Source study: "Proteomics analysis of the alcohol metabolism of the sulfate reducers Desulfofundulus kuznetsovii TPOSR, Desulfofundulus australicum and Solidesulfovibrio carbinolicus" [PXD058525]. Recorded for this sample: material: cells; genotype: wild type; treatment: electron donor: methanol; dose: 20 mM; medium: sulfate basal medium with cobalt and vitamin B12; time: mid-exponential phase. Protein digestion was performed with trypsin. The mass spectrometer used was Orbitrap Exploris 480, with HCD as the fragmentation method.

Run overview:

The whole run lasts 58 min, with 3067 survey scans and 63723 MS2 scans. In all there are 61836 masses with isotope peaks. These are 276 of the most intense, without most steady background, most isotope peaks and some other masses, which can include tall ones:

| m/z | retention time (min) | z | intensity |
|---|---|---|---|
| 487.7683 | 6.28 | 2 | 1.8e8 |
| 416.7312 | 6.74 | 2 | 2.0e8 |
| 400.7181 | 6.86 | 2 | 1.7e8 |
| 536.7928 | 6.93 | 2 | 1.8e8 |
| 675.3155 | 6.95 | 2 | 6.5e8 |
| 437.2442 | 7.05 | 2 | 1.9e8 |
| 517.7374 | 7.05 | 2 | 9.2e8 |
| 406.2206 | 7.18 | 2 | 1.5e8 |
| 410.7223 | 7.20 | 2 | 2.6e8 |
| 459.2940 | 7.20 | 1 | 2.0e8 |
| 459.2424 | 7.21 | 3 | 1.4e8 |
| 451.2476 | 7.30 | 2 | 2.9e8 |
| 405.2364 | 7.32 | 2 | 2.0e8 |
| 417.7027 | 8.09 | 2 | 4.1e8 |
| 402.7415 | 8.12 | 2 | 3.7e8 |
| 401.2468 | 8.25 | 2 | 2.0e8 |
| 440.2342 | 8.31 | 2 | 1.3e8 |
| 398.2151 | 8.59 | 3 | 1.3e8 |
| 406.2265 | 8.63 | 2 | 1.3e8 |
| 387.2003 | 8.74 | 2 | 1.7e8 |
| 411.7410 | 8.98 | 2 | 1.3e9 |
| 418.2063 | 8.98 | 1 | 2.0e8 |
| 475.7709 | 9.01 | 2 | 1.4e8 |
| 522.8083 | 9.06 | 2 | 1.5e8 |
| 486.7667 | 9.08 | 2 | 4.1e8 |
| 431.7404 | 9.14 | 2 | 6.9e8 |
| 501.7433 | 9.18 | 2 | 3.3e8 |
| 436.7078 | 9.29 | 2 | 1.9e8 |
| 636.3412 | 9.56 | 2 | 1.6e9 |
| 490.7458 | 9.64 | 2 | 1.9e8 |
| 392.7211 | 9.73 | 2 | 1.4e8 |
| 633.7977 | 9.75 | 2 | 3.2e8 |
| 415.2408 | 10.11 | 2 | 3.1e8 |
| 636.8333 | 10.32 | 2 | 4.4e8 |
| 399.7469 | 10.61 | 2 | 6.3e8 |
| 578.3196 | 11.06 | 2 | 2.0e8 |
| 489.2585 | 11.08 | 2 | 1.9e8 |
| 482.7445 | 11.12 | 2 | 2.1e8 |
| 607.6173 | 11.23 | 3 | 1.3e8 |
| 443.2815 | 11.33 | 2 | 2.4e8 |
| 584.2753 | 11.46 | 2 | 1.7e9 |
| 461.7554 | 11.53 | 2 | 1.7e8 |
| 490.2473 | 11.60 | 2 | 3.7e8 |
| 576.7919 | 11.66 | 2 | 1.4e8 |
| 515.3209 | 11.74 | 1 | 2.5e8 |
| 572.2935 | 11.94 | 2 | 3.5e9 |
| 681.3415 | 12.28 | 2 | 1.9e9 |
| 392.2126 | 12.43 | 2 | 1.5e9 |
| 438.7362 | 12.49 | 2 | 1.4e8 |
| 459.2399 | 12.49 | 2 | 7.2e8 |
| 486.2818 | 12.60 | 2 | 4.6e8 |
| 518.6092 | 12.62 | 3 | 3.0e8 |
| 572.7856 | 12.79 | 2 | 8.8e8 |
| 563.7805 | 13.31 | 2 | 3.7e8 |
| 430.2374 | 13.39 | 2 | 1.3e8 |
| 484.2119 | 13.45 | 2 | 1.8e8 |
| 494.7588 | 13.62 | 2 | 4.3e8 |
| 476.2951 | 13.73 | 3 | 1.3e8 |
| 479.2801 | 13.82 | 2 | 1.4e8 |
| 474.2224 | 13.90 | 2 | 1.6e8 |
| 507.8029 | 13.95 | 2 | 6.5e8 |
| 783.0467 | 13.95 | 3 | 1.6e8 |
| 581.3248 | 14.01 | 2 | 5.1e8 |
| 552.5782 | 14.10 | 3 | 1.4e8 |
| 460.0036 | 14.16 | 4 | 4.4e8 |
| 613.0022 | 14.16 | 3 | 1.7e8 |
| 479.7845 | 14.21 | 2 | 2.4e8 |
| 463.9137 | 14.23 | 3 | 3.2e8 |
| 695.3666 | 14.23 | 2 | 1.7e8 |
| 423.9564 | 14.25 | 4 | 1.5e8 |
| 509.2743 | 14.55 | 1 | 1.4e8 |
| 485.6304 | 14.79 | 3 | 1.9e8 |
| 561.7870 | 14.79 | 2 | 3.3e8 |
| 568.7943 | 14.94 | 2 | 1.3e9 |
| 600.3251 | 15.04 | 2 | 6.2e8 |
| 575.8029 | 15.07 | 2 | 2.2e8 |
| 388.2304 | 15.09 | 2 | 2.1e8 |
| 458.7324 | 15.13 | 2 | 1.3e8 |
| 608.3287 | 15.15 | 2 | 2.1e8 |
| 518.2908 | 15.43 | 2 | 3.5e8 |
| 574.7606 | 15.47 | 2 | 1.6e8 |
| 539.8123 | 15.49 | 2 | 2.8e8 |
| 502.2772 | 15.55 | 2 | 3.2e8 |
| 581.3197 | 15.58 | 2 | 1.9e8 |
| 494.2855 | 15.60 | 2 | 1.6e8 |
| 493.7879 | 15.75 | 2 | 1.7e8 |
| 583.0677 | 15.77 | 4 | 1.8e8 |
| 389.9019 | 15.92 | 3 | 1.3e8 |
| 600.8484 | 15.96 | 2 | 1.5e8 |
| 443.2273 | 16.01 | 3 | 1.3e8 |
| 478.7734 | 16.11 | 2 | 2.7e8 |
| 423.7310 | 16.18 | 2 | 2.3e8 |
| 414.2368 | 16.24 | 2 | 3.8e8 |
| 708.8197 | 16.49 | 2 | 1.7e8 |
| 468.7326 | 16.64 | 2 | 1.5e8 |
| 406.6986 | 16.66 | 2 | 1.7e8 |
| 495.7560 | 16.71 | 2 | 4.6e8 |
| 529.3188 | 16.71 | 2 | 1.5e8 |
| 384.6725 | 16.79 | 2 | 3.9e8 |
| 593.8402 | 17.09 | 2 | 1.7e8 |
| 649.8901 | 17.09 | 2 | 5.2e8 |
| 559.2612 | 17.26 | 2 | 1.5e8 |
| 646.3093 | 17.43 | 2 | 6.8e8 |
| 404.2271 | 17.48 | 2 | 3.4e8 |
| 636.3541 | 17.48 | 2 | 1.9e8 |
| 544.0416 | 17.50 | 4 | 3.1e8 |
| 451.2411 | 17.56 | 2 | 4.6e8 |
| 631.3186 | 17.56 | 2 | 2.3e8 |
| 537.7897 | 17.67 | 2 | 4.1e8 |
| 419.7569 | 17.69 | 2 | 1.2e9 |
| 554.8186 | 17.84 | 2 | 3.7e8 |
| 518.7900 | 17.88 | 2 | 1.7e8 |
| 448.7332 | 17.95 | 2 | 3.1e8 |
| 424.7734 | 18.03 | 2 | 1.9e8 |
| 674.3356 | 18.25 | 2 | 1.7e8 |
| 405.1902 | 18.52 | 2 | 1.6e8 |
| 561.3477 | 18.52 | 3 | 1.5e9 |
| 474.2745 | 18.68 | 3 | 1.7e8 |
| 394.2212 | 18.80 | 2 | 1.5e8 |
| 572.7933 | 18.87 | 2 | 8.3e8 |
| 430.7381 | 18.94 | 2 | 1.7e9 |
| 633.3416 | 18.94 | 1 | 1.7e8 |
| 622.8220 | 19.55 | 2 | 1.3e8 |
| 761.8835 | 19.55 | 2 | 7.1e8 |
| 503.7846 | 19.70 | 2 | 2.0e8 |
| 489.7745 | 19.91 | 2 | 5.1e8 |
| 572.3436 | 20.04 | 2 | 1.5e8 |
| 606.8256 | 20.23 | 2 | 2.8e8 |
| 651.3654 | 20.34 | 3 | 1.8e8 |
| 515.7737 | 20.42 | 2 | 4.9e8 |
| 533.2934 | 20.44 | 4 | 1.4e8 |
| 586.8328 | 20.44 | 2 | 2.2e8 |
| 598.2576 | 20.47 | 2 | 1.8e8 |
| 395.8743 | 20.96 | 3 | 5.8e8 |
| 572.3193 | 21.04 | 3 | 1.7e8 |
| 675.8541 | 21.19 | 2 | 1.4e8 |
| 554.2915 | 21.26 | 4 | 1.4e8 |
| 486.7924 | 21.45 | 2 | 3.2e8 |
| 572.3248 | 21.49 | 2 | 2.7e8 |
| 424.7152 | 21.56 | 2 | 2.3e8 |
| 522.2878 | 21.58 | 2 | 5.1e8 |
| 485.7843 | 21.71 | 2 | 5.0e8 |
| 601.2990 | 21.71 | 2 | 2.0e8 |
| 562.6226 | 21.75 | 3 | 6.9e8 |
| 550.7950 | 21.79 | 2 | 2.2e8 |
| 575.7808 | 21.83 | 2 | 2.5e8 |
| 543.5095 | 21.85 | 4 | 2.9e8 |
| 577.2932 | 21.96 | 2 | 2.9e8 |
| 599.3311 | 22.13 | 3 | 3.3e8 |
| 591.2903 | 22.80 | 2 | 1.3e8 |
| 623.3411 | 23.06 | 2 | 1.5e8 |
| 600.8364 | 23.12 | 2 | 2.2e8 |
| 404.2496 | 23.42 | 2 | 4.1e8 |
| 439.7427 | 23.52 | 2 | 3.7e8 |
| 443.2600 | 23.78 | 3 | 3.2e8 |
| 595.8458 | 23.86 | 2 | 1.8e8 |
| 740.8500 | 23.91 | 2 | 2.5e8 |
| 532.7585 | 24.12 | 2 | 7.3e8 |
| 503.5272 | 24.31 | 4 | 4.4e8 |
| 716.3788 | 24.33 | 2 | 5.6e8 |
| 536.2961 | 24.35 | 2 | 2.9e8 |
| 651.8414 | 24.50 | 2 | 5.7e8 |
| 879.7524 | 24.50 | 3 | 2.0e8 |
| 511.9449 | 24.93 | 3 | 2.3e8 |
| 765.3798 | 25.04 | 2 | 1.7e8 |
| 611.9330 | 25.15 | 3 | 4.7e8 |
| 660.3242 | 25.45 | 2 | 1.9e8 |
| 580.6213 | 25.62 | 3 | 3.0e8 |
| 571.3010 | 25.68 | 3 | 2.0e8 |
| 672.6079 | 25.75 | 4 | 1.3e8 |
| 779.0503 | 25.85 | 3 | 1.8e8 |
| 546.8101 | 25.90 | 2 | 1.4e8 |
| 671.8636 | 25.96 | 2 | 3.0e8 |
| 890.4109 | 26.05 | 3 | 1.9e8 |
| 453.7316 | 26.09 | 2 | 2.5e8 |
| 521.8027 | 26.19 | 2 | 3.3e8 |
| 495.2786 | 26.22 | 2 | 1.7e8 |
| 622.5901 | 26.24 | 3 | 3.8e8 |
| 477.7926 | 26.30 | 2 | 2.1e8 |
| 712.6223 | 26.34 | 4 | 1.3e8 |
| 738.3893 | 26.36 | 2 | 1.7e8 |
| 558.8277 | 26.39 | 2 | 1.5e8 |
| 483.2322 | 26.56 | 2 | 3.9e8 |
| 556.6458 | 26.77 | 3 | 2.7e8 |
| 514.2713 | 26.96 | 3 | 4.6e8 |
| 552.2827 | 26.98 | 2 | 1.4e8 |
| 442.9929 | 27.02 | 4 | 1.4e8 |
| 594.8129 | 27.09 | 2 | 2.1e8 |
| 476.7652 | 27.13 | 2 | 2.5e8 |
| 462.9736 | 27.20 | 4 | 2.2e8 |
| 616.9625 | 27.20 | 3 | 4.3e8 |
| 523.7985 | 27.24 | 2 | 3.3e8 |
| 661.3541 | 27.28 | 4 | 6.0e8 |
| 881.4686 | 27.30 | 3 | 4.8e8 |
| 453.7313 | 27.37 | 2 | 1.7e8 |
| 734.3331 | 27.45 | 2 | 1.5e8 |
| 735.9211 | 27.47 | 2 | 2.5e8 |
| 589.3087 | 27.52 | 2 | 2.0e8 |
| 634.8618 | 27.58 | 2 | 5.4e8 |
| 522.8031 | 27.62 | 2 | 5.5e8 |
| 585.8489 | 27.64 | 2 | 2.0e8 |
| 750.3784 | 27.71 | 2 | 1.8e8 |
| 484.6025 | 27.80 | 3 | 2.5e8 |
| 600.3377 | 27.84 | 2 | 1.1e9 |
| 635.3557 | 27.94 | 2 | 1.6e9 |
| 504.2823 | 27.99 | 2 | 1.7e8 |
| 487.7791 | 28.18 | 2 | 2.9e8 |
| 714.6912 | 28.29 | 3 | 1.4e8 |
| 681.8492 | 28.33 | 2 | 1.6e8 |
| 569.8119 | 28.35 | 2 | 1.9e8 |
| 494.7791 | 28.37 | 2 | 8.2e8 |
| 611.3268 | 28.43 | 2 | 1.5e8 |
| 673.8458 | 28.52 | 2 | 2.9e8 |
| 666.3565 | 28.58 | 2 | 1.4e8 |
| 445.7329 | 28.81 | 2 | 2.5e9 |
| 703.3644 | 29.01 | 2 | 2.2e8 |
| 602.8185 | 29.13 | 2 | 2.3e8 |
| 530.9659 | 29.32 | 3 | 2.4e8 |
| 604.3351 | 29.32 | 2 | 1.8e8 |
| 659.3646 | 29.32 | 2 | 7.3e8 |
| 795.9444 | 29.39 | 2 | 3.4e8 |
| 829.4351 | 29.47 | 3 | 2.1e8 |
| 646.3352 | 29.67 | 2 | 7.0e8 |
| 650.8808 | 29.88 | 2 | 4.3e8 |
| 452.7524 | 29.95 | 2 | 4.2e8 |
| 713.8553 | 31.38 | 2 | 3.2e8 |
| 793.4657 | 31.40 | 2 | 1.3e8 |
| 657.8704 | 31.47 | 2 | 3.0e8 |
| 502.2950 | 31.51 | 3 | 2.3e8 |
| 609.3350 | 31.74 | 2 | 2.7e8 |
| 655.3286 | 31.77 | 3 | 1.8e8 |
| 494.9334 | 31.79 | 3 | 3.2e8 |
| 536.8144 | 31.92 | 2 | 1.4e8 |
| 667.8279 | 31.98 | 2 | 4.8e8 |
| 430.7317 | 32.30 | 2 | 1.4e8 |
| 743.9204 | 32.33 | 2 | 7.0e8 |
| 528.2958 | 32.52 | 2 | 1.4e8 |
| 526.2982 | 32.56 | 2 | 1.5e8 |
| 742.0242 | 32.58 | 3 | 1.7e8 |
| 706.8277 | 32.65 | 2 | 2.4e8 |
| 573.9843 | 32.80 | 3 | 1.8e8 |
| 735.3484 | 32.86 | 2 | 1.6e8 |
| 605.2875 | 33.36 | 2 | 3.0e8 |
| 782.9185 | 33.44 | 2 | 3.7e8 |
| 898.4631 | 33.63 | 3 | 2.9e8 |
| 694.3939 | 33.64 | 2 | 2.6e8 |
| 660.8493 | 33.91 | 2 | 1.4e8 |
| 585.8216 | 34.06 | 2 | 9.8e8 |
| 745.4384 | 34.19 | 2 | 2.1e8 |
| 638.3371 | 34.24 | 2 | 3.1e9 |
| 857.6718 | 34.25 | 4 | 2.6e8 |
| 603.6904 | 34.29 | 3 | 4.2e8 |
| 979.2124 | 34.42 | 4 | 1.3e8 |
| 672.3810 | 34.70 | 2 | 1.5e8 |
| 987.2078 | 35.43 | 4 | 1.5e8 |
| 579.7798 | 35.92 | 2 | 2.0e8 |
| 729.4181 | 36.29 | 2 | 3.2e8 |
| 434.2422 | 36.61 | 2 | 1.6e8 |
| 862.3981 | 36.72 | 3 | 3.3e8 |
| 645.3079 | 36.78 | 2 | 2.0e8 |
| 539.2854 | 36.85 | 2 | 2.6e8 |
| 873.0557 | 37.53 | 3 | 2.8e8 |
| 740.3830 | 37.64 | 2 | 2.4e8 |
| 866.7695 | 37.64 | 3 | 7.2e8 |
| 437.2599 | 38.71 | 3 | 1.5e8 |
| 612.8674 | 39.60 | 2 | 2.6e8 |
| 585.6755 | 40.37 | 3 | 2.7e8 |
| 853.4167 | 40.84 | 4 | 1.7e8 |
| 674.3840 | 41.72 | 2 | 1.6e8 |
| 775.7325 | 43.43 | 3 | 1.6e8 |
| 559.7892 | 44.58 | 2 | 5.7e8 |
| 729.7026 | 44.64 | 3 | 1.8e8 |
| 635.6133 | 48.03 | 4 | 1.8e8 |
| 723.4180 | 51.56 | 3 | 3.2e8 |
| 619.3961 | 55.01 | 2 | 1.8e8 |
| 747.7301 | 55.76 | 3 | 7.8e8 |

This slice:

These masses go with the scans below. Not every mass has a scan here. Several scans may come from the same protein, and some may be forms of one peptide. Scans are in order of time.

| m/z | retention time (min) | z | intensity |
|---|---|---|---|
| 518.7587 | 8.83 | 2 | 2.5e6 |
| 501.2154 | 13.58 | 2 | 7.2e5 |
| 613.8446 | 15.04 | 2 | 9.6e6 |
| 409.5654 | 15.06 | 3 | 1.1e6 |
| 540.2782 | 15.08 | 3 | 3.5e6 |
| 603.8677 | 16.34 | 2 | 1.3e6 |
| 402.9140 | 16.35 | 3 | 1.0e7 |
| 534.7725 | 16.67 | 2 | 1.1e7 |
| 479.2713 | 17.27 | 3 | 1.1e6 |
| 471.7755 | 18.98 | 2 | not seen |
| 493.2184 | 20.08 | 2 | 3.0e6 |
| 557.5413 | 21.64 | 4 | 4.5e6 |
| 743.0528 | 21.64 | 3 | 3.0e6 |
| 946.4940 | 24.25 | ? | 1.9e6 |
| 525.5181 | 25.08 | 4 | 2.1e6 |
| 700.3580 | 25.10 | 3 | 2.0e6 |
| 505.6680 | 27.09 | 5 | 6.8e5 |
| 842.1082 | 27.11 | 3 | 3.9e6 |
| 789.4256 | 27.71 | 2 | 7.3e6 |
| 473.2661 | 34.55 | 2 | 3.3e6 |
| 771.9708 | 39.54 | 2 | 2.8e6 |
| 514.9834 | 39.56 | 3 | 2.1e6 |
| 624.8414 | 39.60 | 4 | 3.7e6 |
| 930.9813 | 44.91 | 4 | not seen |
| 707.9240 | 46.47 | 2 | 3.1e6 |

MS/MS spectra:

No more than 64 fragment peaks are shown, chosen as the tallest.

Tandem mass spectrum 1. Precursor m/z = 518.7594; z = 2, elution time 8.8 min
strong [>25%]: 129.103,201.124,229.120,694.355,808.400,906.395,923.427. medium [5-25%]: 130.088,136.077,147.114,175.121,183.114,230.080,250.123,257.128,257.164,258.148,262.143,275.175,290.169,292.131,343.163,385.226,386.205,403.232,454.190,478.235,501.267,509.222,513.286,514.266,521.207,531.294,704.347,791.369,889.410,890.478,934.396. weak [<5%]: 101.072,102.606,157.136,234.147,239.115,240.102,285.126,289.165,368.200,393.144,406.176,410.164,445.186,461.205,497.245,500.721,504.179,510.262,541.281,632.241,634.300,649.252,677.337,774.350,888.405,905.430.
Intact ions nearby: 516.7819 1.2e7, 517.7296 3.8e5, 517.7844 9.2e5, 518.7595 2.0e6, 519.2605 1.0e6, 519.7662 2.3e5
Ranked matches:
1. IDNYQQQK | 99%
Source protein: DNA gyrase subunit A (gyrA, A0A4P6HF42, Solidesulfovibrio carbinolicus)
Fragment ions:
mz,ion
923.427,y7
808.400,y6
201.124,a2
229.120,b2
906.395,y7-NH3
694.355,y5
129.103,y1-H2O
531.294,y4
147.114,y1
514.266,y4-NH3
386.205,y3-NH3
403.232,y3
791.369,y6-NH3
343.163,b3
275.175,y2
130.088,y1-NH3
258.148,y2-NH3
257.128,internal QQ
136.077,immonium Y
230.080,internal DN
257.164,y2-H2O
292.131,internal YQ
101.072,immonium Q
393.144,internal DNY
406.176,internal NYQ

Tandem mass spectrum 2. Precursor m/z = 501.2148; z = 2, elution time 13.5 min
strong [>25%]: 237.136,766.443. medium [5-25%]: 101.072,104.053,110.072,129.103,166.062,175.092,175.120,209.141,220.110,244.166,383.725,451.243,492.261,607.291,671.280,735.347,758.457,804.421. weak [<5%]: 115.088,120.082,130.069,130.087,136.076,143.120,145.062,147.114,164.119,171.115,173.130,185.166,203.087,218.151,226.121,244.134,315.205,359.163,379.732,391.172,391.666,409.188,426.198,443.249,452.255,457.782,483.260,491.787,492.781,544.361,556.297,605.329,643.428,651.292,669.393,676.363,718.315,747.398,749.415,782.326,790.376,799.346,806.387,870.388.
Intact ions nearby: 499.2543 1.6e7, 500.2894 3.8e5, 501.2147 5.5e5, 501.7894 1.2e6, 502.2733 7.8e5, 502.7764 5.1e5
Ranked matches:
1. MAQDFSM(+15.99)R | 90%
Source protein: DNA gyrase subunit A (gyrA, A0A4P6HF42, Solidesulfovibrio carbinolicus)
Fragment ions:
mz,ion
175.092,a2
735.347,y6-CH4SO
175.120,y1
607.291,y5-CH4SO
671.280,y5
104.053,immonium M
492.261,y4-CH4SO
101.072,immonium Q
806.387,y7-CH4SO
799.346,y6
391.172,y3-H2O
203.087,b2
120.082,immonium F
870.388,y7
409.188,y3
782.326,y6-NH3
391.666,y6-NH3²⁺

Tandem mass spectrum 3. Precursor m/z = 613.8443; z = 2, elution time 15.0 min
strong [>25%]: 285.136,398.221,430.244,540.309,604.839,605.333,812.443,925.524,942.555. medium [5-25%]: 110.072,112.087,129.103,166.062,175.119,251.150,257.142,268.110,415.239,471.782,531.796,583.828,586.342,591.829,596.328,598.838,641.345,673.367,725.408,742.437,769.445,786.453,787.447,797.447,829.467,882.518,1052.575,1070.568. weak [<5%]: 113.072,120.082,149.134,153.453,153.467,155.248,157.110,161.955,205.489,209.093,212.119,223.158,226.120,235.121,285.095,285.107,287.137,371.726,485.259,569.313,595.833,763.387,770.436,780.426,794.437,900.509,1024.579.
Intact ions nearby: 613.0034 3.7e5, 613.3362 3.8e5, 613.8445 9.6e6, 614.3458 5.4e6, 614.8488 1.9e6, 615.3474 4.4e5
Ranked matches:
1. FHISGVRPTGR | 99%
Source protein: DNA gyrase subunit A (gyrA, A0A4P6HF42, Solidesulfovibrio carbinolicus)
Fragment ions:
mz,ion
285.136,b2
605.333,precursor-NH3²⁺
925.524,y9-NH3
812.443,y8-NH3
604.839,precursor-H2O²⁺
398.221,b3
430.244,y4
540.309,y10²⁺
942.555,y9
829.467,y8
531.796,y10-NH3²⁺
257.142,a2
797.447,b7
175.119,y1
725.408,y7-NH3
471.782,y9²⁺
1052.575,b10
110.072,immonium H
742.437,y7
415.239,y8²⁺
112.087,immonium R-NH3
251.150,internal HI
586.342,y5
641.345,b6
485.259,b4
569.313,y5-NH3
120.082,immonium F
1024.579,a10
223.158,internal HI-CO
157.110,y1-H2O
780.426,b7-NH3
371.726,y7²⁺

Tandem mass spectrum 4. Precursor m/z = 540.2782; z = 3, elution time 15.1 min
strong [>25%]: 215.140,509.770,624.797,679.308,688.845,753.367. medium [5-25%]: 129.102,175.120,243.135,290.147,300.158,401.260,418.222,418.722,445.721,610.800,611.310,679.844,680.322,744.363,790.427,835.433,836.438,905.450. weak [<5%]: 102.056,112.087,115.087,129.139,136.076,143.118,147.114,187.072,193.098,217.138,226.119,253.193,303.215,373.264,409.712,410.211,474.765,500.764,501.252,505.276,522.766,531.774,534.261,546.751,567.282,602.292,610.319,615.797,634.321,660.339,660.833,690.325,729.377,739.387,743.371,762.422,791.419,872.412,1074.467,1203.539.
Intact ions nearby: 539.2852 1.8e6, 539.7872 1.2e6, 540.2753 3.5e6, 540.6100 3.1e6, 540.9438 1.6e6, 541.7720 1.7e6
Ranked matches:
1. IEGVSDLRDESDRK | 99%
Source protein: DNA gyrase subunit A (gyrA, A0A4P6HF42, Solidesulfovibrio carbinolicus)
Fragment ions:
mz,ion
688.845,y12²⁺
753.367,y13²⁺
215.140,a2
509.770,y8²⁺
243.135,b2
610.800,y10²⁺
744.363,y13-H2O²⁺
905.450,y7
679.844,y12-H2O²⁺
300.158,b3
129.102,y1-H2O
303.215,y2
660.339,y11²⁺
102.056,immonium E
567.282,y9²⁺
147.114,y1
634.321,y5
505.276,y4
500.764,y8-H2O²⁺
187.072,internal EG
602.292,y10-NH3²⁺
501.252,y8-NH3²⁺
112.087,immonium R-NH3

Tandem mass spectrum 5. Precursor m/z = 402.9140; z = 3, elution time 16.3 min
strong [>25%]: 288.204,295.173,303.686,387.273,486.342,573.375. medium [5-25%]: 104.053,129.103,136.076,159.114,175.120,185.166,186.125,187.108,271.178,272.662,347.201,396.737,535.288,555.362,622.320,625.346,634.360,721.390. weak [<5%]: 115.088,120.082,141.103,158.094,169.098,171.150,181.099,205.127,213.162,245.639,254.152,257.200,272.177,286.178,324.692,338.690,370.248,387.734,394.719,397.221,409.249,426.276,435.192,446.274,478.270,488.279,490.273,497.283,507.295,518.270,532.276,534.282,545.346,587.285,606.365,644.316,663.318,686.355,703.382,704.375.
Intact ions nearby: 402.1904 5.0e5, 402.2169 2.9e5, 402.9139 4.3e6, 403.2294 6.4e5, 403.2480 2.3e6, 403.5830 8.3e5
Ranked matches:
1. KKDYVSVVIR | 99%
Source protein: DNA gyrase subunit A (gyrA, A0A4P6HF42, Solidesulfovibrio carbinolicus)
Fragment ions:
mz,ion
573.375,y5
387.273,y3
486.342,y4
288.204,y2
175.120,y1
136.076,immonium Y
159.114,internal VS-CO
721.390,b6
129.103,b2²⁺
535.288,b4
271.178,y2-NH3
187.108,internal VS
634.360,b5
555.362,y5-H2O
185.166,internal VI-CO
703.382,b6-H2O
286.178,internal VSV
409.249,y7-H2O²⁺
507.295,a4
169.098,internal VS-H2O
370.248,y3-NH3
606.365,a5
158.094,y1-NH3
257.200,b2
213.162,internal VI

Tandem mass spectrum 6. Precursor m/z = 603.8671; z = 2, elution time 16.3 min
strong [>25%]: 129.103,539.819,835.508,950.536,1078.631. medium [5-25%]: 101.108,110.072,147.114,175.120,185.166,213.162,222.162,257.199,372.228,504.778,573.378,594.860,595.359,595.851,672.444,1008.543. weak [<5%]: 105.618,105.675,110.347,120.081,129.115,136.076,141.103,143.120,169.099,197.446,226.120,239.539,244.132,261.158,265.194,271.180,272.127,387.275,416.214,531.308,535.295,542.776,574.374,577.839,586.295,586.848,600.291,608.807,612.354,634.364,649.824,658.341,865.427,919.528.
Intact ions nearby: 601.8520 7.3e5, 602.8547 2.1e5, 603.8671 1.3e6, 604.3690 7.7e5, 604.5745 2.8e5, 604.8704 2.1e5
The same neutral mass as scan 5, in a different charge state and at about the same time. Recurring here: scan 5's b2, b4, b5, y1, y3 and y5.
Ranked matches:
1. KKDYVSVVIR | 99%
Source protein: DNA gyrase subunit A (gyrA, A0A4P6HF42, Solidesulfovibrio carbinolicus)
Fragment ions:
mz,ion
950.536,y8
1078.631,y9
539.819,y9²⁺
835.508,y7
573.378,y5
672.444,y6
595.359,precursor-NH3²⁺
175.120,y1
257.199,b2
185.166,internal VI-CO
101.108,a1
594.860,precursor-H2O²⁺
372.228,b3
213.162,internal VI
634.364,b5
535.295,b4
919.528,b8
129.115,immonium R
531.308,y9-NH3²⁺
387.275,y3
271.180,y2-NH3
244.132,internal KD
136.076,immonium Y

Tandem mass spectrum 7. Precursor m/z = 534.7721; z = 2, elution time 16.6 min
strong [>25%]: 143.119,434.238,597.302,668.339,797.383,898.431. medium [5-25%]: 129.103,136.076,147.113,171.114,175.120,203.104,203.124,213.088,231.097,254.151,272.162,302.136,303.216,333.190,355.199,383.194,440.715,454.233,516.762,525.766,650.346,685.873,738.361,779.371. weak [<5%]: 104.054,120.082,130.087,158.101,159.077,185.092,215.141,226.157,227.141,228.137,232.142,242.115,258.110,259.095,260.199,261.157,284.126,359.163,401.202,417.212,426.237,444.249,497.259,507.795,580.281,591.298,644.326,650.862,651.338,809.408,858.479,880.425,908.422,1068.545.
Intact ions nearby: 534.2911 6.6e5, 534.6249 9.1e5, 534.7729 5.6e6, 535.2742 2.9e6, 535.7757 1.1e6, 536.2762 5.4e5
Ranked matches:
1. GLTEAYTTGR | 99%
Source protein: DNA gyrase subunit A (gyrA, A0A4P6HF42, Solidesulfovibrio carbinolicus)
Fragment ions:
mz,ion
668.339,y6
597.302,y5
143.119,a2
898.431,y8
797.383,y7
434.238,y4
171.114,b2
231.097,internal TE
203.104,internal TT
525.766,precursor-H2O²⁺
254.151,b3-H2O
272.162,b3
333.190,y3
302.136,internal TEA
383.194,b4-H2O
454.233,b5-H2O
213.088,internal TE-H2O
440.715,y8-H2O²⁺
175.120,y1
779.371,y7-H2O
136.076,immonium Y
232.142,y2
185.092,internal TT-H2O
284.126,internal TEA-H2O
880.425,y8-H2O
401.202,b4
497.259,y9-H2O²⁺
159.077,internal TG
417.212,y4-NH3
580.281,y5-NH3
215.141,internal LT

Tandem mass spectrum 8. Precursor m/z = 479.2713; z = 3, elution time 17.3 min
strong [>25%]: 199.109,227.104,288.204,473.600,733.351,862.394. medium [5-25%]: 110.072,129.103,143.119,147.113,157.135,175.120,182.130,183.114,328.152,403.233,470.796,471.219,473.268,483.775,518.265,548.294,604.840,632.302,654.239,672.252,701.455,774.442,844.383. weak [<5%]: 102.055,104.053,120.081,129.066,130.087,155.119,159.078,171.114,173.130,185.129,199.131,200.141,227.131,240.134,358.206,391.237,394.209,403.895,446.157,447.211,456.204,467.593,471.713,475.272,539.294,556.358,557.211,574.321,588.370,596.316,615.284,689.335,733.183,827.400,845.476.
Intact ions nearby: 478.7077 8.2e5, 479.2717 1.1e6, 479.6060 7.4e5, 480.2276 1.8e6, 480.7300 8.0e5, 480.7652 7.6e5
Ranked matches:
1. QVLEHFLTHRR | 50%
2. none of these | 50%
Source protein: DNA gyrase subunit A (gyrA, A0A4P6HF42, Solidesulfovibrio carbinolicus), if the peptide is right
Fragment ions:
mz,ion
473.600,precursor-NH3³⁺
604.840,y9²⁺
473.268,precursor-H2O³⁺
483.775,y7²⁺
175.120,y1
548.294,y8²⁺
110.072,immonium H
200.141,a2
120.081,immonium F
539.294,y8-H2O²⁺
102.055,immonium E
596.316,y9-NH3²⁺

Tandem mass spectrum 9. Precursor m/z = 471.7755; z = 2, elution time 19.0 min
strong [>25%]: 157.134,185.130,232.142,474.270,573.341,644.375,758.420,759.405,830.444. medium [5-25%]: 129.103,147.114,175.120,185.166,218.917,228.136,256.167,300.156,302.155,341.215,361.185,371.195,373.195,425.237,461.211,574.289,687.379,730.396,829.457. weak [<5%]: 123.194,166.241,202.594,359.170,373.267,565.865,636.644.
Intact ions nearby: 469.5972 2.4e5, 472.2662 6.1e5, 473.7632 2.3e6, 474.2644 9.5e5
Ranked matches:
1. IAALINDGR | 99%
Source protein: DNA gyrase subunit A (gyrA, A0A4P6HF42, Solidesulfovibrio carbinolicus)
Fragment ions:
mz,ion
157.134,a2
185.130,b2
758.420,y7
232.142,y2
829.457,y8
687.379,y6
256.167,b3
461.211,y4
175.120,y1
Further peaks fit a co-eluting peptide: ADLAVAVER (2+, m/z 472.27): b3 300.156, b4 371.195, y4 474.270, y5 573.341, y6 644.375

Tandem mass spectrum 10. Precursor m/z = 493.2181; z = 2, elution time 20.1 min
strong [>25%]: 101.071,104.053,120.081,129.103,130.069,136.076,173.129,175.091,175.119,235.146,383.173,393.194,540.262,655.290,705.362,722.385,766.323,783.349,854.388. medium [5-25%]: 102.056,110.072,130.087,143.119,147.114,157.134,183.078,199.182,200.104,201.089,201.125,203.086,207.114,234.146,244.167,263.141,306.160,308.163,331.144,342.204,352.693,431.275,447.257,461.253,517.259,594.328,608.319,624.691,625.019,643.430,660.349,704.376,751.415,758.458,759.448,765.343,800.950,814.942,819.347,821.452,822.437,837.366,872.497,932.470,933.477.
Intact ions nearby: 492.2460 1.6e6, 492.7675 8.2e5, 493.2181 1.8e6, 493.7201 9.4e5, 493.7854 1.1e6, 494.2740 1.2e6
Against scan 2, this peptide measures about 15.99 Da lighter. Recurring here: scan 2's b2 and y1. Shifted by that mass: scan 2's y3 to 393.194, y5 to 655.290, y6 to 783.349, y7 to 854.388.
Ranked matches:
1. MAQDFSMR | 99%
Source protein: DNA gyrase subunit A (gyrA, A0A4P6HF42, Solidesulfovibrio carbinolicus)
Fragment ions:
mz,ion
783.349,y6
655.290,y5
854.388,y7
104.053,immonium M
175.091,a2
540.262,y4
101.071,immonium Q
120.081,immonium F
383.173,y6-H2O²⁺
393.194,y3
766.323,y6-NH3
175.119,y1
203.086,b2
306.160,y2
200.104,internal AQ
837.366,y7-NH3
765.343,y6-H2O
331.144,b3
Further peaks fit a co-eluting peptide: YVQFGGVSK (2+, m/z 492.76): y1 147.114, y2 234.146, b2 263.141, y5 447.257, y6 594.328, y7 722.385, y8 821.452

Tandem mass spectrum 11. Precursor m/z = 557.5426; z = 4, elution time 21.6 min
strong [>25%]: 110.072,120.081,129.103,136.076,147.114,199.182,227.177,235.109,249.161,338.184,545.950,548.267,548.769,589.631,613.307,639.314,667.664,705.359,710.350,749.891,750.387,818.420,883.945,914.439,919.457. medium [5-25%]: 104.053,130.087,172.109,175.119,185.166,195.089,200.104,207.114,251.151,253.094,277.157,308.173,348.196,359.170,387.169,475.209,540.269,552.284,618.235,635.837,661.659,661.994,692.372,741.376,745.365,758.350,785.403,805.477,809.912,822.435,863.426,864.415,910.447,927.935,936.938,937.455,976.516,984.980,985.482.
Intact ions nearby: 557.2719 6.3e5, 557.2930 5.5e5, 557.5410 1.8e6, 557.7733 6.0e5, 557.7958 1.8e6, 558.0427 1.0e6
Ranked matches:
1. ILYAMHDLSNTYNRPYKK | 99%
Source protein: DNA gyrase subunit A (gyrA, A0A4P6HF42, Solidesulfovibrio carbinolicus)
Fragment ions:
mz,ion
199.182,a2
667.664,y16³⁺
136.076,immonium Y
818.420,y13²⁺
750.387,y12²⁺+i
129.103,y1-H2O
110.072,immonium H
749.891,y12²⁺
705.359,y17³⁺
545.950,y13³⁺
147.114,y1
227.177,b2
919.457,y15²⁺
589.631,y14³⁺
235.109,internal YA
613.307,y15³⁺
883.945,y14²⁺
249.161,internal LY-CO
130.087,y1-NH3
692.372,y11²⁺
207.114,internal YA-CO
277.157,internal LY
635.837,y10²⁺
809.912,y13-NH3²⁺
348.196,internal LYA
104.053,immonium M
805.477,y6
253.094,internal HD
910.447,y15-H2O²⁺
741.376,y12-NH3²⁺
Further peaks fit a co-eluting peptide: QAGFASVDYR (2+, m/z 557.27): y1 175.119, b2 200.104, y2 338.184, y4 552.284, y5 639.314, y6 710.350, y8 914.439, y9 985.482

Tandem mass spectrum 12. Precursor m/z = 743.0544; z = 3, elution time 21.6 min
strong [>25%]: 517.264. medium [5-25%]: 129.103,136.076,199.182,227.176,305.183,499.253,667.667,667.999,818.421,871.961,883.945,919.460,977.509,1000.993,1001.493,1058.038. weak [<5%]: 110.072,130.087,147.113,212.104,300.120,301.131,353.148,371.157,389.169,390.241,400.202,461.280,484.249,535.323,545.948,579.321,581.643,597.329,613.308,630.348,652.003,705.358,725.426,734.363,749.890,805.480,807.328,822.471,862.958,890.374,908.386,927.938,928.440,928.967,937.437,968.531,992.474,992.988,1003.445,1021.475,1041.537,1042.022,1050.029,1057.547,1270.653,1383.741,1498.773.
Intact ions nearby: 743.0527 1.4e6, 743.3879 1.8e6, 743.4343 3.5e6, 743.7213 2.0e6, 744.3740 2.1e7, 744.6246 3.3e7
The same neutral mass as scan 11, at another charge and at about the same time. The peaks in common include that scan's y6, y12²⁺, y13²⁺, y14²⁺, y15²⁺, y15³⁺, y16³⁺ and y17³⁺.
Ranked matches:
1. ILYAMHDLSNTYNRPYKK | 99%
Source protein: DNA gyrase subunit A (gyrA, A0A4P6HF42, Solidesulfovibrio carbinolicus)
Fragment ions:
mz,ion
1001.493,y16²⁺+i
1000.993,y16²⁺
199.182,a2
227.176,b2
818.421,y13²⁺
667.999,y16³⁺+i
919.460,y15²⁺
883.945,y14²⁺
667.667,y16³⁺
136.076,immonium Y
129.103,y1-H2O
147.113,y1
705.358,y17³⁺
1057.547,y17²⁺
110.072,immonium H
992.474,y16-NH3²⁺
390.241,b3
749.890,y12²⁺
130.087,y1-NH3
1270.653,y10
805.480,y6
613.308,y15³⁺
968.531,y7
1383.741,y11
1498.773,y12
461.280,b4
535.323,y4

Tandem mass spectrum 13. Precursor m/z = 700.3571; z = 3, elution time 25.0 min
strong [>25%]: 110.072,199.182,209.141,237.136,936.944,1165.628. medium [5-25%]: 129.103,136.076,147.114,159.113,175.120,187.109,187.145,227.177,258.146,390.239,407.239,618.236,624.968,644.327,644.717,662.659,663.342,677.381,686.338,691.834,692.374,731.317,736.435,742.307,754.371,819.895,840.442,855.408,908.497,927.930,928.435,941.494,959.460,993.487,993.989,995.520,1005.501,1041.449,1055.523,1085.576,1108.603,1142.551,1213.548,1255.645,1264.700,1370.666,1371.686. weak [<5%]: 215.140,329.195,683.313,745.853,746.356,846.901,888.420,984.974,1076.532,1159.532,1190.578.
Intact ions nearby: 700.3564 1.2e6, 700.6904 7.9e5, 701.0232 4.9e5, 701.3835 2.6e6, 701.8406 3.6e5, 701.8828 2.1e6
Against scan 11, the neutral mass is about 128.09 Da lighter. The peaks in common include scan 11's b2 and y1. Moved by the same mass, divided by the ion's charge: scan 11's y6 to 677.381 (y5 here), y13²⁺ to 754.371 (y12²⁺ here), y14²⁺ to 819.895 (y13²⁺ here), y15²⁺ to 855.408 (y14²⁺ here), y16³⁺ to 624.968 (y15³⁺ here).
Ranked matches:
1. ILYAMHDLSNTYNRPYK | 99%
Source protein: DNA gyrase subunit A (gyrA, A0A4P6HF42, Solidesulfovibrio carbinolicus)
Fragment ions:
mz,ion
936.944,y15²⁺
199.182,a2
110.072,immonium H
855.408,y14²⁺
754.371,y12²⁺
227.177,b2
129.103,y1-H2O
993.989,y16²⁺+i
136.076,immonium Y
1142.551,y9
819.895,y13²⁺
993.487,y16²⁺
624.968,y15³⁺
928.435,y15-NH3²⁺
1370.666,y11
840.442,y6
677.381,y5
941.494,y7
1055.523,y8
662.659,y16³⁺
1255.645,y10
390.239,b3
147.114,y1
927.930,y15-H2O²⁺
746.356,y12-NH3²⁺+i
984.974,y16-NH3²⁺
745.853,y12-NH3²⁺
846.901,b14²⁺

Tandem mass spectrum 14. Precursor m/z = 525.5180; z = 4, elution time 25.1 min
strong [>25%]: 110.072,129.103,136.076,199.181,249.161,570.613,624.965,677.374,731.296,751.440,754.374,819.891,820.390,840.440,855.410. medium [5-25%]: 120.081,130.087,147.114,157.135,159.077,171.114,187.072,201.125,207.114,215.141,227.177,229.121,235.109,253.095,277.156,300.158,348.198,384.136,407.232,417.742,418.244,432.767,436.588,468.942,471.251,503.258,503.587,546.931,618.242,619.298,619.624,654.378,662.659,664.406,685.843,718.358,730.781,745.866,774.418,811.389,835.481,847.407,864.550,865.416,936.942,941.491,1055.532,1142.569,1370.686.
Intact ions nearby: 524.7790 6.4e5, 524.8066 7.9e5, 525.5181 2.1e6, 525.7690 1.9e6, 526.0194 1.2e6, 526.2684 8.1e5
Same neutral mass as scan 13, at another charge and at about the same time. Recurring here: scan 13's y9, y11, y12²⁺, y13²⁺, y14²⁺, y15²⁺, y15³⁺ and y16³⁺.
Ranked matches:
1. ILYAMHDLSNTYNRPYK | 99%
Source protein: DNA gyrase subunit A (gyrA, A0A4P6HF42, Solidesulfovibrio carbinolicus)
Fragment ions:
mz,ion
136.076,immonium Y
199.181,a2
754.374,y12²⁺
855.410,y14²⁺
624.965,y15³⁺
677.374,y5
840.440,y6
249.161,internal LY-CO
129.103,y1-H2O
820.390,y13²⁺+i
110.072,immonium H
819.891,y13²⁺
570.613,y14³⁺
147.114,y1
207.114,internal YA-CO
685.843,y11²⁺
227.177,b2
235.109,internal YA
201.125,internal LS
130.087,y1-NH3
503.258,y12³⁺
1142.569,y9
941.491,y7
936.942,y15²⁺
277.156,internal LY
745.866,y12-NH3²⁺
546.931,y13³⁺
253.095,internal HD
407.232,y3
384.136,internal MHD
811.389,y13-NH3²⁺
471.251,y7²⁺
662.659,y16³⁺
229.121,internal DL
1370.686,y11
1055.532,y8

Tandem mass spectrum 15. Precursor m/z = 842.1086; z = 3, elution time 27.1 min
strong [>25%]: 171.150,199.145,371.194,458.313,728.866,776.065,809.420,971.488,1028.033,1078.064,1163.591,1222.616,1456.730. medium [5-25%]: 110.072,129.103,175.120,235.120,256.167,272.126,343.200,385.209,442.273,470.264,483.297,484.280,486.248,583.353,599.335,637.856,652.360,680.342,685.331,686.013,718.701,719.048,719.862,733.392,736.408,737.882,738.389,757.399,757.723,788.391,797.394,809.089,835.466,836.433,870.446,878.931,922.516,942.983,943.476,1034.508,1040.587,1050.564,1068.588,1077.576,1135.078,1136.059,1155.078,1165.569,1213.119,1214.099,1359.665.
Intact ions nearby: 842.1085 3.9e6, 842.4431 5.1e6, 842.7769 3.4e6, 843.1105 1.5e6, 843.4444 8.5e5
Ranked matches:
1. VVGDVIGKYHPHGDQSVYDALVR | 99%
Source protein: DNA gyrase subunit A (gyrA, A0A4P6HF42, Solidesulfovibrio carbinolicus)
Fragment ions:
mz,ion
1163.591,y21²⁺
171.150,a2
971.488,y17²⁺
1028.033,y18²⁺
728.866,y13²⁺
371.194,b4
809.420,y22³⁺+i
199.145,b2
1456.730,y13
776.065,y21³⁺
458.313,y4
1222.616,y11
1068.588,b10
809.089,y22³⁺
272.126,internal VGD
1077.576,y19²⁺
1050.564,y9
470.264,b5
878.931,y15²⁺
943.476,y16²⁺+i
680.342,y12²⁺
175.120,y1
719.862,y13-H2O²⁺
736.408,y6
836.433,precursor-NH3³⁺
486.248,internal GKYH
942.983,y16²⁺
1135.078,y20²⁺
922.516,y8
235.120,internal HP
343.200,a4
385.209,internal GDVI
797.394,y14²⁺
110.072,immonium H
788.391,y14-H2O²⁺
256.167,b3
1155.078,y21-NH3²⁺
1213.119,y22²⁺
1359.665,y12
738.389,b14²⁺+i
737.882,b14²⁺
583.353,b6
835.466,y7

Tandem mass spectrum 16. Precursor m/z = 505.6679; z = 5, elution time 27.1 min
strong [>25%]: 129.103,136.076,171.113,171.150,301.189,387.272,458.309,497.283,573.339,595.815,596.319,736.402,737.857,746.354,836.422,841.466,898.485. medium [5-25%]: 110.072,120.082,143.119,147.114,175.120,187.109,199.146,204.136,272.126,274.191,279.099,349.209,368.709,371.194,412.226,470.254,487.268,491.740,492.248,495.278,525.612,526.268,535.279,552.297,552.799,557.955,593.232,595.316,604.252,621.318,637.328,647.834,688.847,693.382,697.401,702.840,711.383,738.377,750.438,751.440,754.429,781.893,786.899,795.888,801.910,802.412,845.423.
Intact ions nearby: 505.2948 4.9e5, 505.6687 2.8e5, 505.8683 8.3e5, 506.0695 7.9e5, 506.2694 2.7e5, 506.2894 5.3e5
The same neutral mass as scan 15, in a different charge state and at about the same time. Shared peaks include scan 15's b2, b4, b5, y1, y4 and y6.
Ranked matches:
1. VVGDVIGKYHPHGDQSVYDALVR | 99%
Source protein: DNA gyrase subunit A (gyrA, A0A4P6HF42, Solidesulfovibrio carbinolicus)
Fragment ions:
mz,ion
136.076,immonium Y
736.402,y6
171.150,a2
573.339,y5
458.309,y4
836.422,b16-H2O²⁺
387.272,y3
171.113,internal IG
175.120,y1
199.146,b2
845.423,b16²⁺
802.412,b15²⁺+i
492.248,b14³⁺
801.910,b15²⁺
272.126,internal VGD
274.191,y2
279.099,internal YD
751.440,b8-NH3
371.194,b4
143.119,internal IG-CO
368.709,y6²⁺
110.072,immonium H
470.254,b5
187.109,internal SV

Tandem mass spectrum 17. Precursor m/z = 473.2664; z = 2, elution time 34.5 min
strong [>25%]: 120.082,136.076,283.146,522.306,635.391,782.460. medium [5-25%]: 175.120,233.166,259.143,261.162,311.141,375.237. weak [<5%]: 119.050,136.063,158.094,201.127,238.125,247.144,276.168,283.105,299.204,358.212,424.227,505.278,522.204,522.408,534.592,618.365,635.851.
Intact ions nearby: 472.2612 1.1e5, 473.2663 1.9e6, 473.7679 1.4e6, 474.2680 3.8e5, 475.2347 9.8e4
Ranked matches:
1. YFLFVTR | 99%
Source protein: DNA gyrase subunit A (gyrA, A0A4P6HF42, Solidesulfovibrio carbinolicus)
Fragment ions:
mz,ion
635.391,y5
136.076,immonium Y
283.146,a2
522.306,y4
120.082,immonium F
782.460,y6
311.141,b2
375.237,y3
175.120,y1
233.166,internal FL-CO
259.143,y2-NH3
261.162,internal FL
276.168,y2
424.227,b3
358.212,y3-NH3
618.365,y5-NH3
505.278,y4-NH3
247.144,internal FV
158.094,y1-NH3

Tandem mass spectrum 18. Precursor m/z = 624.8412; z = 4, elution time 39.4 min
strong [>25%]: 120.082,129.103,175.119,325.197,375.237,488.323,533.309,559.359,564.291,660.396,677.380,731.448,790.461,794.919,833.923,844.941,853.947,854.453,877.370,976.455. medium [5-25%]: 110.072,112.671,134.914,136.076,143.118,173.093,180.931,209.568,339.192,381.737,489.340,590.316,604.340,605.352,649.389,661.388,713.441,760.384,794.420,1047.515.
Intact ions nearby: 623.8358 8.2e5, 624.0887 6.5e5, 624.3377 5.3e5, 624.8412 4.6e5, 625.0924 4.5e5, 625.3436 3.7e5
Ranked matches:
1. GAHIANLLPMDKEEFVATALSIR | 99%
Source protein: DNA gyrase subunit A (gyrA, A0A4P6HF42, Solidesulfovibrio carbinolicus)
Fragment ions:
mz,ion
677.380,b7
854.453,y15²⁺+i
853.947,y15²⁺
731.448,y7
564.291,b6
488.323,y4
120.082,immonium F
559.359,y5
790.461,b8
175.119,y1
844.941,y15-H2O²⁺
833.923,b15²⁺
375.237,y3
110.072,immonium H
760.384,b14²⁺
173.093,internal AT
713.441,y7-H2O
339.192,b7²⁺

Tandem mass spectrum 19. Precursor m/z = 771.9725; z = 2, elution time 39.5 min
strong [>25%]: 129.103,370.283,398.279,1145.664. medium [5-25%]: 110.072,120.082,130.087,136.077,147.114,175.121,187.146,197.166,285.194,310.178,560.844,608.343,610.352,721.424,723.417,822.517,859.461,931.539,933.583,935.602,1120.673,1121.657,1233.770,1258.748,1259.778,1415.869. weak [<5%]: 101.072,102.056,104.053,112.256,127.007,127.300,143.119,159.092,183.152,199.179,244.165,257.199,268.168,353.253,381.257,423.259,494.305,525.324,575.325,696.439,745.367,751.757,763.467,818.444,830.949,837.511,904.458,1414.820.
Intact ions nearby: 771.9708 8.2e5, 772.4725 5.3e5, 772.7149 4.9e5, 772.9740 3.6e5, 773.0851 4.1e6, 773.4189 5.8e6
Ranked matches:
1. KGVIPDIVINALYK | 99%
Source protein: DNA gyrase subunit A (gyrA, A0A4P6HF42, Solidesulfovibrio carbinolicus)
Fragment ions:
mz,ion
1145.664,y10
398.279,b4
129.103,y1-H2O
370.283,a4
310.178,y2
285.194,b3
147.114,y1
136.077,immonium Y
1120.673,b11
1233.770,b12
822.517,b8
608.343,y5
1258.748,y11
560.844,b11²⁺
933.583,y8
130.087,y1-NH3
935.602,b9
721.424,y6
610.352,b6
494.305,y4
1414.820,y13
763.467,precursor-NH3²⁺
525.324,b10²⁺
423.259,y3
268.168,b3-NH3
257.199,a3
381.257,b4-NH3

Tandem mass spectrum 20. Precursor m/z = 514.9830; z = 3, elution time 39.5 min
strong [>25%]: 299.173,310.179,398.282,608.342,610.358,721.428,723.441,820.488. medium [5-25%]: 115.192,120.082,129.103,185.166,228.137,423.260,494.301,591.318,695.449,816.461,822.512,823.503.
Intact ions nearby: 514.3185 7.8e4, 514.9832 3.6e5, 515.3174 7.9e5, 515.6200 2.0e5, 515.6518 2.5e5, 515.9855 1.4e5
Same neutral mass as scan 19, at another charge and at about the same time. Recurring here: scan 19's b4, b6, b8, y2, y3, y4, y5 and y6.
Ranked matches:
1. KGVIPDIVINALYK | 99%
Source protein: DNA gyrase subunit A (gyrA, A0A4P6HF42, Solidesulfovibrio carbinolicus)
Fragment ions:
mz,ion
723.441,b7
610.358,b6
721.428,y6
608.342,y5
820.488,y7
398.282,b4
310.179,y2
299.173,internal INA
822.512,b8
695.449,a7
423.260,y3
494.301,y4
129.103,y1-H2O
228.137,internal IN
591.318,y5-NH3

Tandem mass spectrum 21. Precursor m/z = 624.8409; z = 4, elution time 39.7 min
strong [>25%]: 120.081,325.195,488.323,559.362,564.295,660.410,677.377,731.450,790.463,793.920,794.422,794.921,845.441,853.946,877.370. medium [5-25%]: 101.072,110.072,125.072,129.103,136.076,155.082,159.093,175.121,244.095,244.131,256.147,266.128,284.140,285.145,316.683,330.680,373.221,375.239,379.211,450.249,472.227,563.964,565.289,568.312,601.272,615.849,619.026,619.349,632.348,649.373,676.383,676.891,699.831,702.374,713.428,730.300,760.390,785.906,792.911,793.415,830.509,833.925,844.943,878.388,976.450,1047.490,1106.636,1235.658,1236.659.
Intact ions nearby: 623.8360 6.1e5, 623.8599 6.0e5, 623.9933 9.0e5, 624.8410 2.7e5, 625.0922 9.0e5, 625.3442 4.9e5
The same precursor as scan 18 and at about the same time. The peaks in common include that scan's b14²⁺, b15²⁺, y1, y3, y4, y5, y7 and y15²⁺.
Ranked matches:
1. GAHIANLLPMDKEEFVATALSIR | 99%
Source protein: DNA gyrase subunit A (gyrA, A0A4P6HF42, Solidesulfovibrio carbinolicus)
Fragment ions:
mz,ion
677.377,b7
853.946,y15²⁺
731.450,y7
790.463,b8
660.410,y6
488.323,y4
559.362,y5
564.295,b6
120.081,immonium F
845.441,y15-NH3²⁺
375.239,y3
844.943,y15-H2O²⁺
175.121,y1
760.390,b14²⁺
266.128,b3
713.428,y7-H2O
379.211,b4
110.072,immonium H
101.072,a2
830.509,y8
330.680,b7-NH3²⁺
1106.636,y10
601.272,internal PMDKE
450.249,b5
833.925,b15²⁺
244.131,internal DK
472.227,internal PMDK

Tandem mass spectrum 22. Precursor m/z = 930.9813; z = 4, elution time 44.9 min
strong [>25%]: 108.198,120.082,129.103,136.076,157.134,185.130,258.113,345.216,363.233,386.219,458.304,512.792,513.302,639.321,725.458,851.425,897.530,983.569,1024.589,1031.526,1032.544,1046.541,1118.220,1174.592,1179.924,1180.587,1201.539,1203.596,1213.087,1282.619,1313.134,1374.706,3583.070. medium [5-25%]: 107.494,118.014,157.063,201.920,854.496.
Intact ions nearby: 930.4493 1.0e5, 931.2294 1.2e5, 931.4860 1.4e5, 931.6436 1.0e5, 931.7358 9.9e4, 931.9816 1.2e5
Ranked matches:
1. LAGEFLADIEKETVDFRPNYDNSLEEPAVLPTK | 60%
2. none of these | 40%
Source protein: DNA gyrase subunit A (gyrA, A0A4P6HF42, Solidesulfovibrio carbinolicus), if the peptide is right
Fragment ions:
mz,ion
1203.596,b21-H2O²⁺
345.216,y3
725.458,y7
157.134,a2
363.233,y7²⁺
185.130,b2
129.103,y1-H2O
458.304,y4
120.082,immonium F
1313.134,b23²⁺
136.076,immonium Y
854.496,y8

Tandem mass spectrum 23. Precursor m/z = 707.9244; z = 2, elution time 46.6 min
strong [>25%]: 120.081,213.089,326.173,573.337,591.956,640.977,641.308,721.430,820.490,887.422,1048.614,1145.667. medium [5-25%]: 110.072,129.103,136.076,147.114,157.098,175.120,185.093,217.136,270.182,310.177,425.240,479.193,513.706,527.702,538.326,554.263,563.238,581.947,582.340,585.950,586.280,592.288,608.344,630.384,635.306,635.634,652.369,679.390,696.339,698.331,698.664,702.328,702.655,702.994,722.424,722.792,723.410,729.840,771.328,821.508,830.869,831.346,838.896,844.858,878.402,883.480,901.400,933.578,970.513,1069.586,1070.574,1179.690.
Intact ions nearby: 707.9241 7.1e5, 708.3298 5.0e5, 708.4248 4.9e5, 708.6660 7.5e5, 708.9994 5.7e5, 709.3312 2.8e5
Against scan 20, this peptide measures about 128.09 Da lighter. Shared peaks include scan 20's y2, y5, y6 and y7. Moved by the same mass: scan 20's b4 to 270.182 (b3 here).
Ranked matches:
1. GVIPDIVINALYK | 99%
Source protein: DNA gyrase subunit A (gyrA, A0A4P6HF42, Solidesulfovibrio carbinolicus)
Fragment ions:
mz,ion
1145.667,y10
573.337,y10²⁺
721.430,y6
1048.614,y9
326.173,internal IPD
820.490,y7
933.578,y8
129.103,a2
608.344,y5
157.098,b2
270.182,b3
425.240,internal VIPD
538.326,internal PDIVI
310.177,y2
652.369,internal PDIVIN
147.114,y1
136.076,immonium Y

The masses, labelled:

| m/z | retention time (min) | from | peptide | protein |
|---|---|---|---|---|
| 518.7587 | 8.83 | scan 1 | IDNYQQQK | gyrA |
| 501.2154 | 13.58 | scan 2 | MAQDFSM(+15.99)R | gyrA |
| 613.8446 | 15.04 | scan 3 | FHISGVRPTGR | gyrA |
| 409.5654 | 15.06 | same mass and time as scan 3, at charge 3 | FHISGVRPTGR | gyrA |
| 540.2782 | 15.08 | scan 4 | IEGVSDLRDESDRK | gyrA |
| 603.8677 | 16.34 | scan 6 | KKDYVSVVIR | gyrA |
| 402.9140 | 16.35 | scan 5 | KKDYVSVVIR | gyrA |
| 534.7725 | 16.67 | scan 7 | GLTEAYTTGR | gyrA |
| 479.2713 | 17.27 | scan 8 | QVLEHFLTHRR (uncertain) | gyrA, if the peptide is right |
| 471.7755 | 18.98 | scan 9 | IAALINDGR | gyrA |
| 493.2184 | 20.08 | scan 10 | MAQDFSMR | gyrA |
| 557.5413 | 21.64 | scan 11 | ILYAMHDLSNTYNRPYKK | gyrA |
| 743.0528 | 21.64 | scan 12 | ILYAMHDLSNTYNRPYKK | gyrA |
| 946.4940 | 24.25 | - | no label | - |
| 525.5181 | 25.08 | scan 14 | ILYAMHDLSNTYNRPYK | gyrA |
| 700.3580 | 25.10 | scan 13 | ILYAMHDLSNTYNRPYK | gyrA |
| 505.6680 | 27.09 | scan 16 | VVGDVIGKYHPHGDQSVYDALVR | gyrA |
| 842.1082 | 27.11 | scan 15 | VVGDVIGKYHPHGDQSVYDALVR | gyrA |
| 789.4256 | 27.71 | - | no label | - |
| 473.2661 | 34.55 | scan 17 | YFLFVTR | gyrA |
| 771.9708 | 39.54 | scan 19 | KGVIPDIVINALYK | gyrA |
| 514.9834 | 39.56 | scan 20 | KGVIPDIVINALYK | gyrA |
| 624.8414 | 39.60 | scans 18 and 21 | GAHIANLLPMDKEEFVATALSIR | gyrA |
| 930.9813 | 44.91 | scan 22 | LAGEFLADIEKETVDFRPNYDNSLEEPAVLPTK (uncertain) | gyrA, if the peptide is right |
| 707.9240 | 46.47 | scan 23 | GVIPDIVINALYK | gyrA |

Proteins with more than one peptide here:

- Scans 1, 2, 3, 4, 5, 6, 7, 9, 10, 11, 12, 13, 14, 15, 16, 17, 18, 19, 20, 21 and 23: 14 peptides of DNA gyrase subunit A (gyrA, A0A4P6HF42, Solidesulfovibrio carbinolicus). These scans cover residues 42-59, 63-93, 222-231, 246-255, 270-292, 302-315, 513-520, 575-597, 604-610 and 665-675 of its 813 residues. Scans 8 and 22 may belong here too.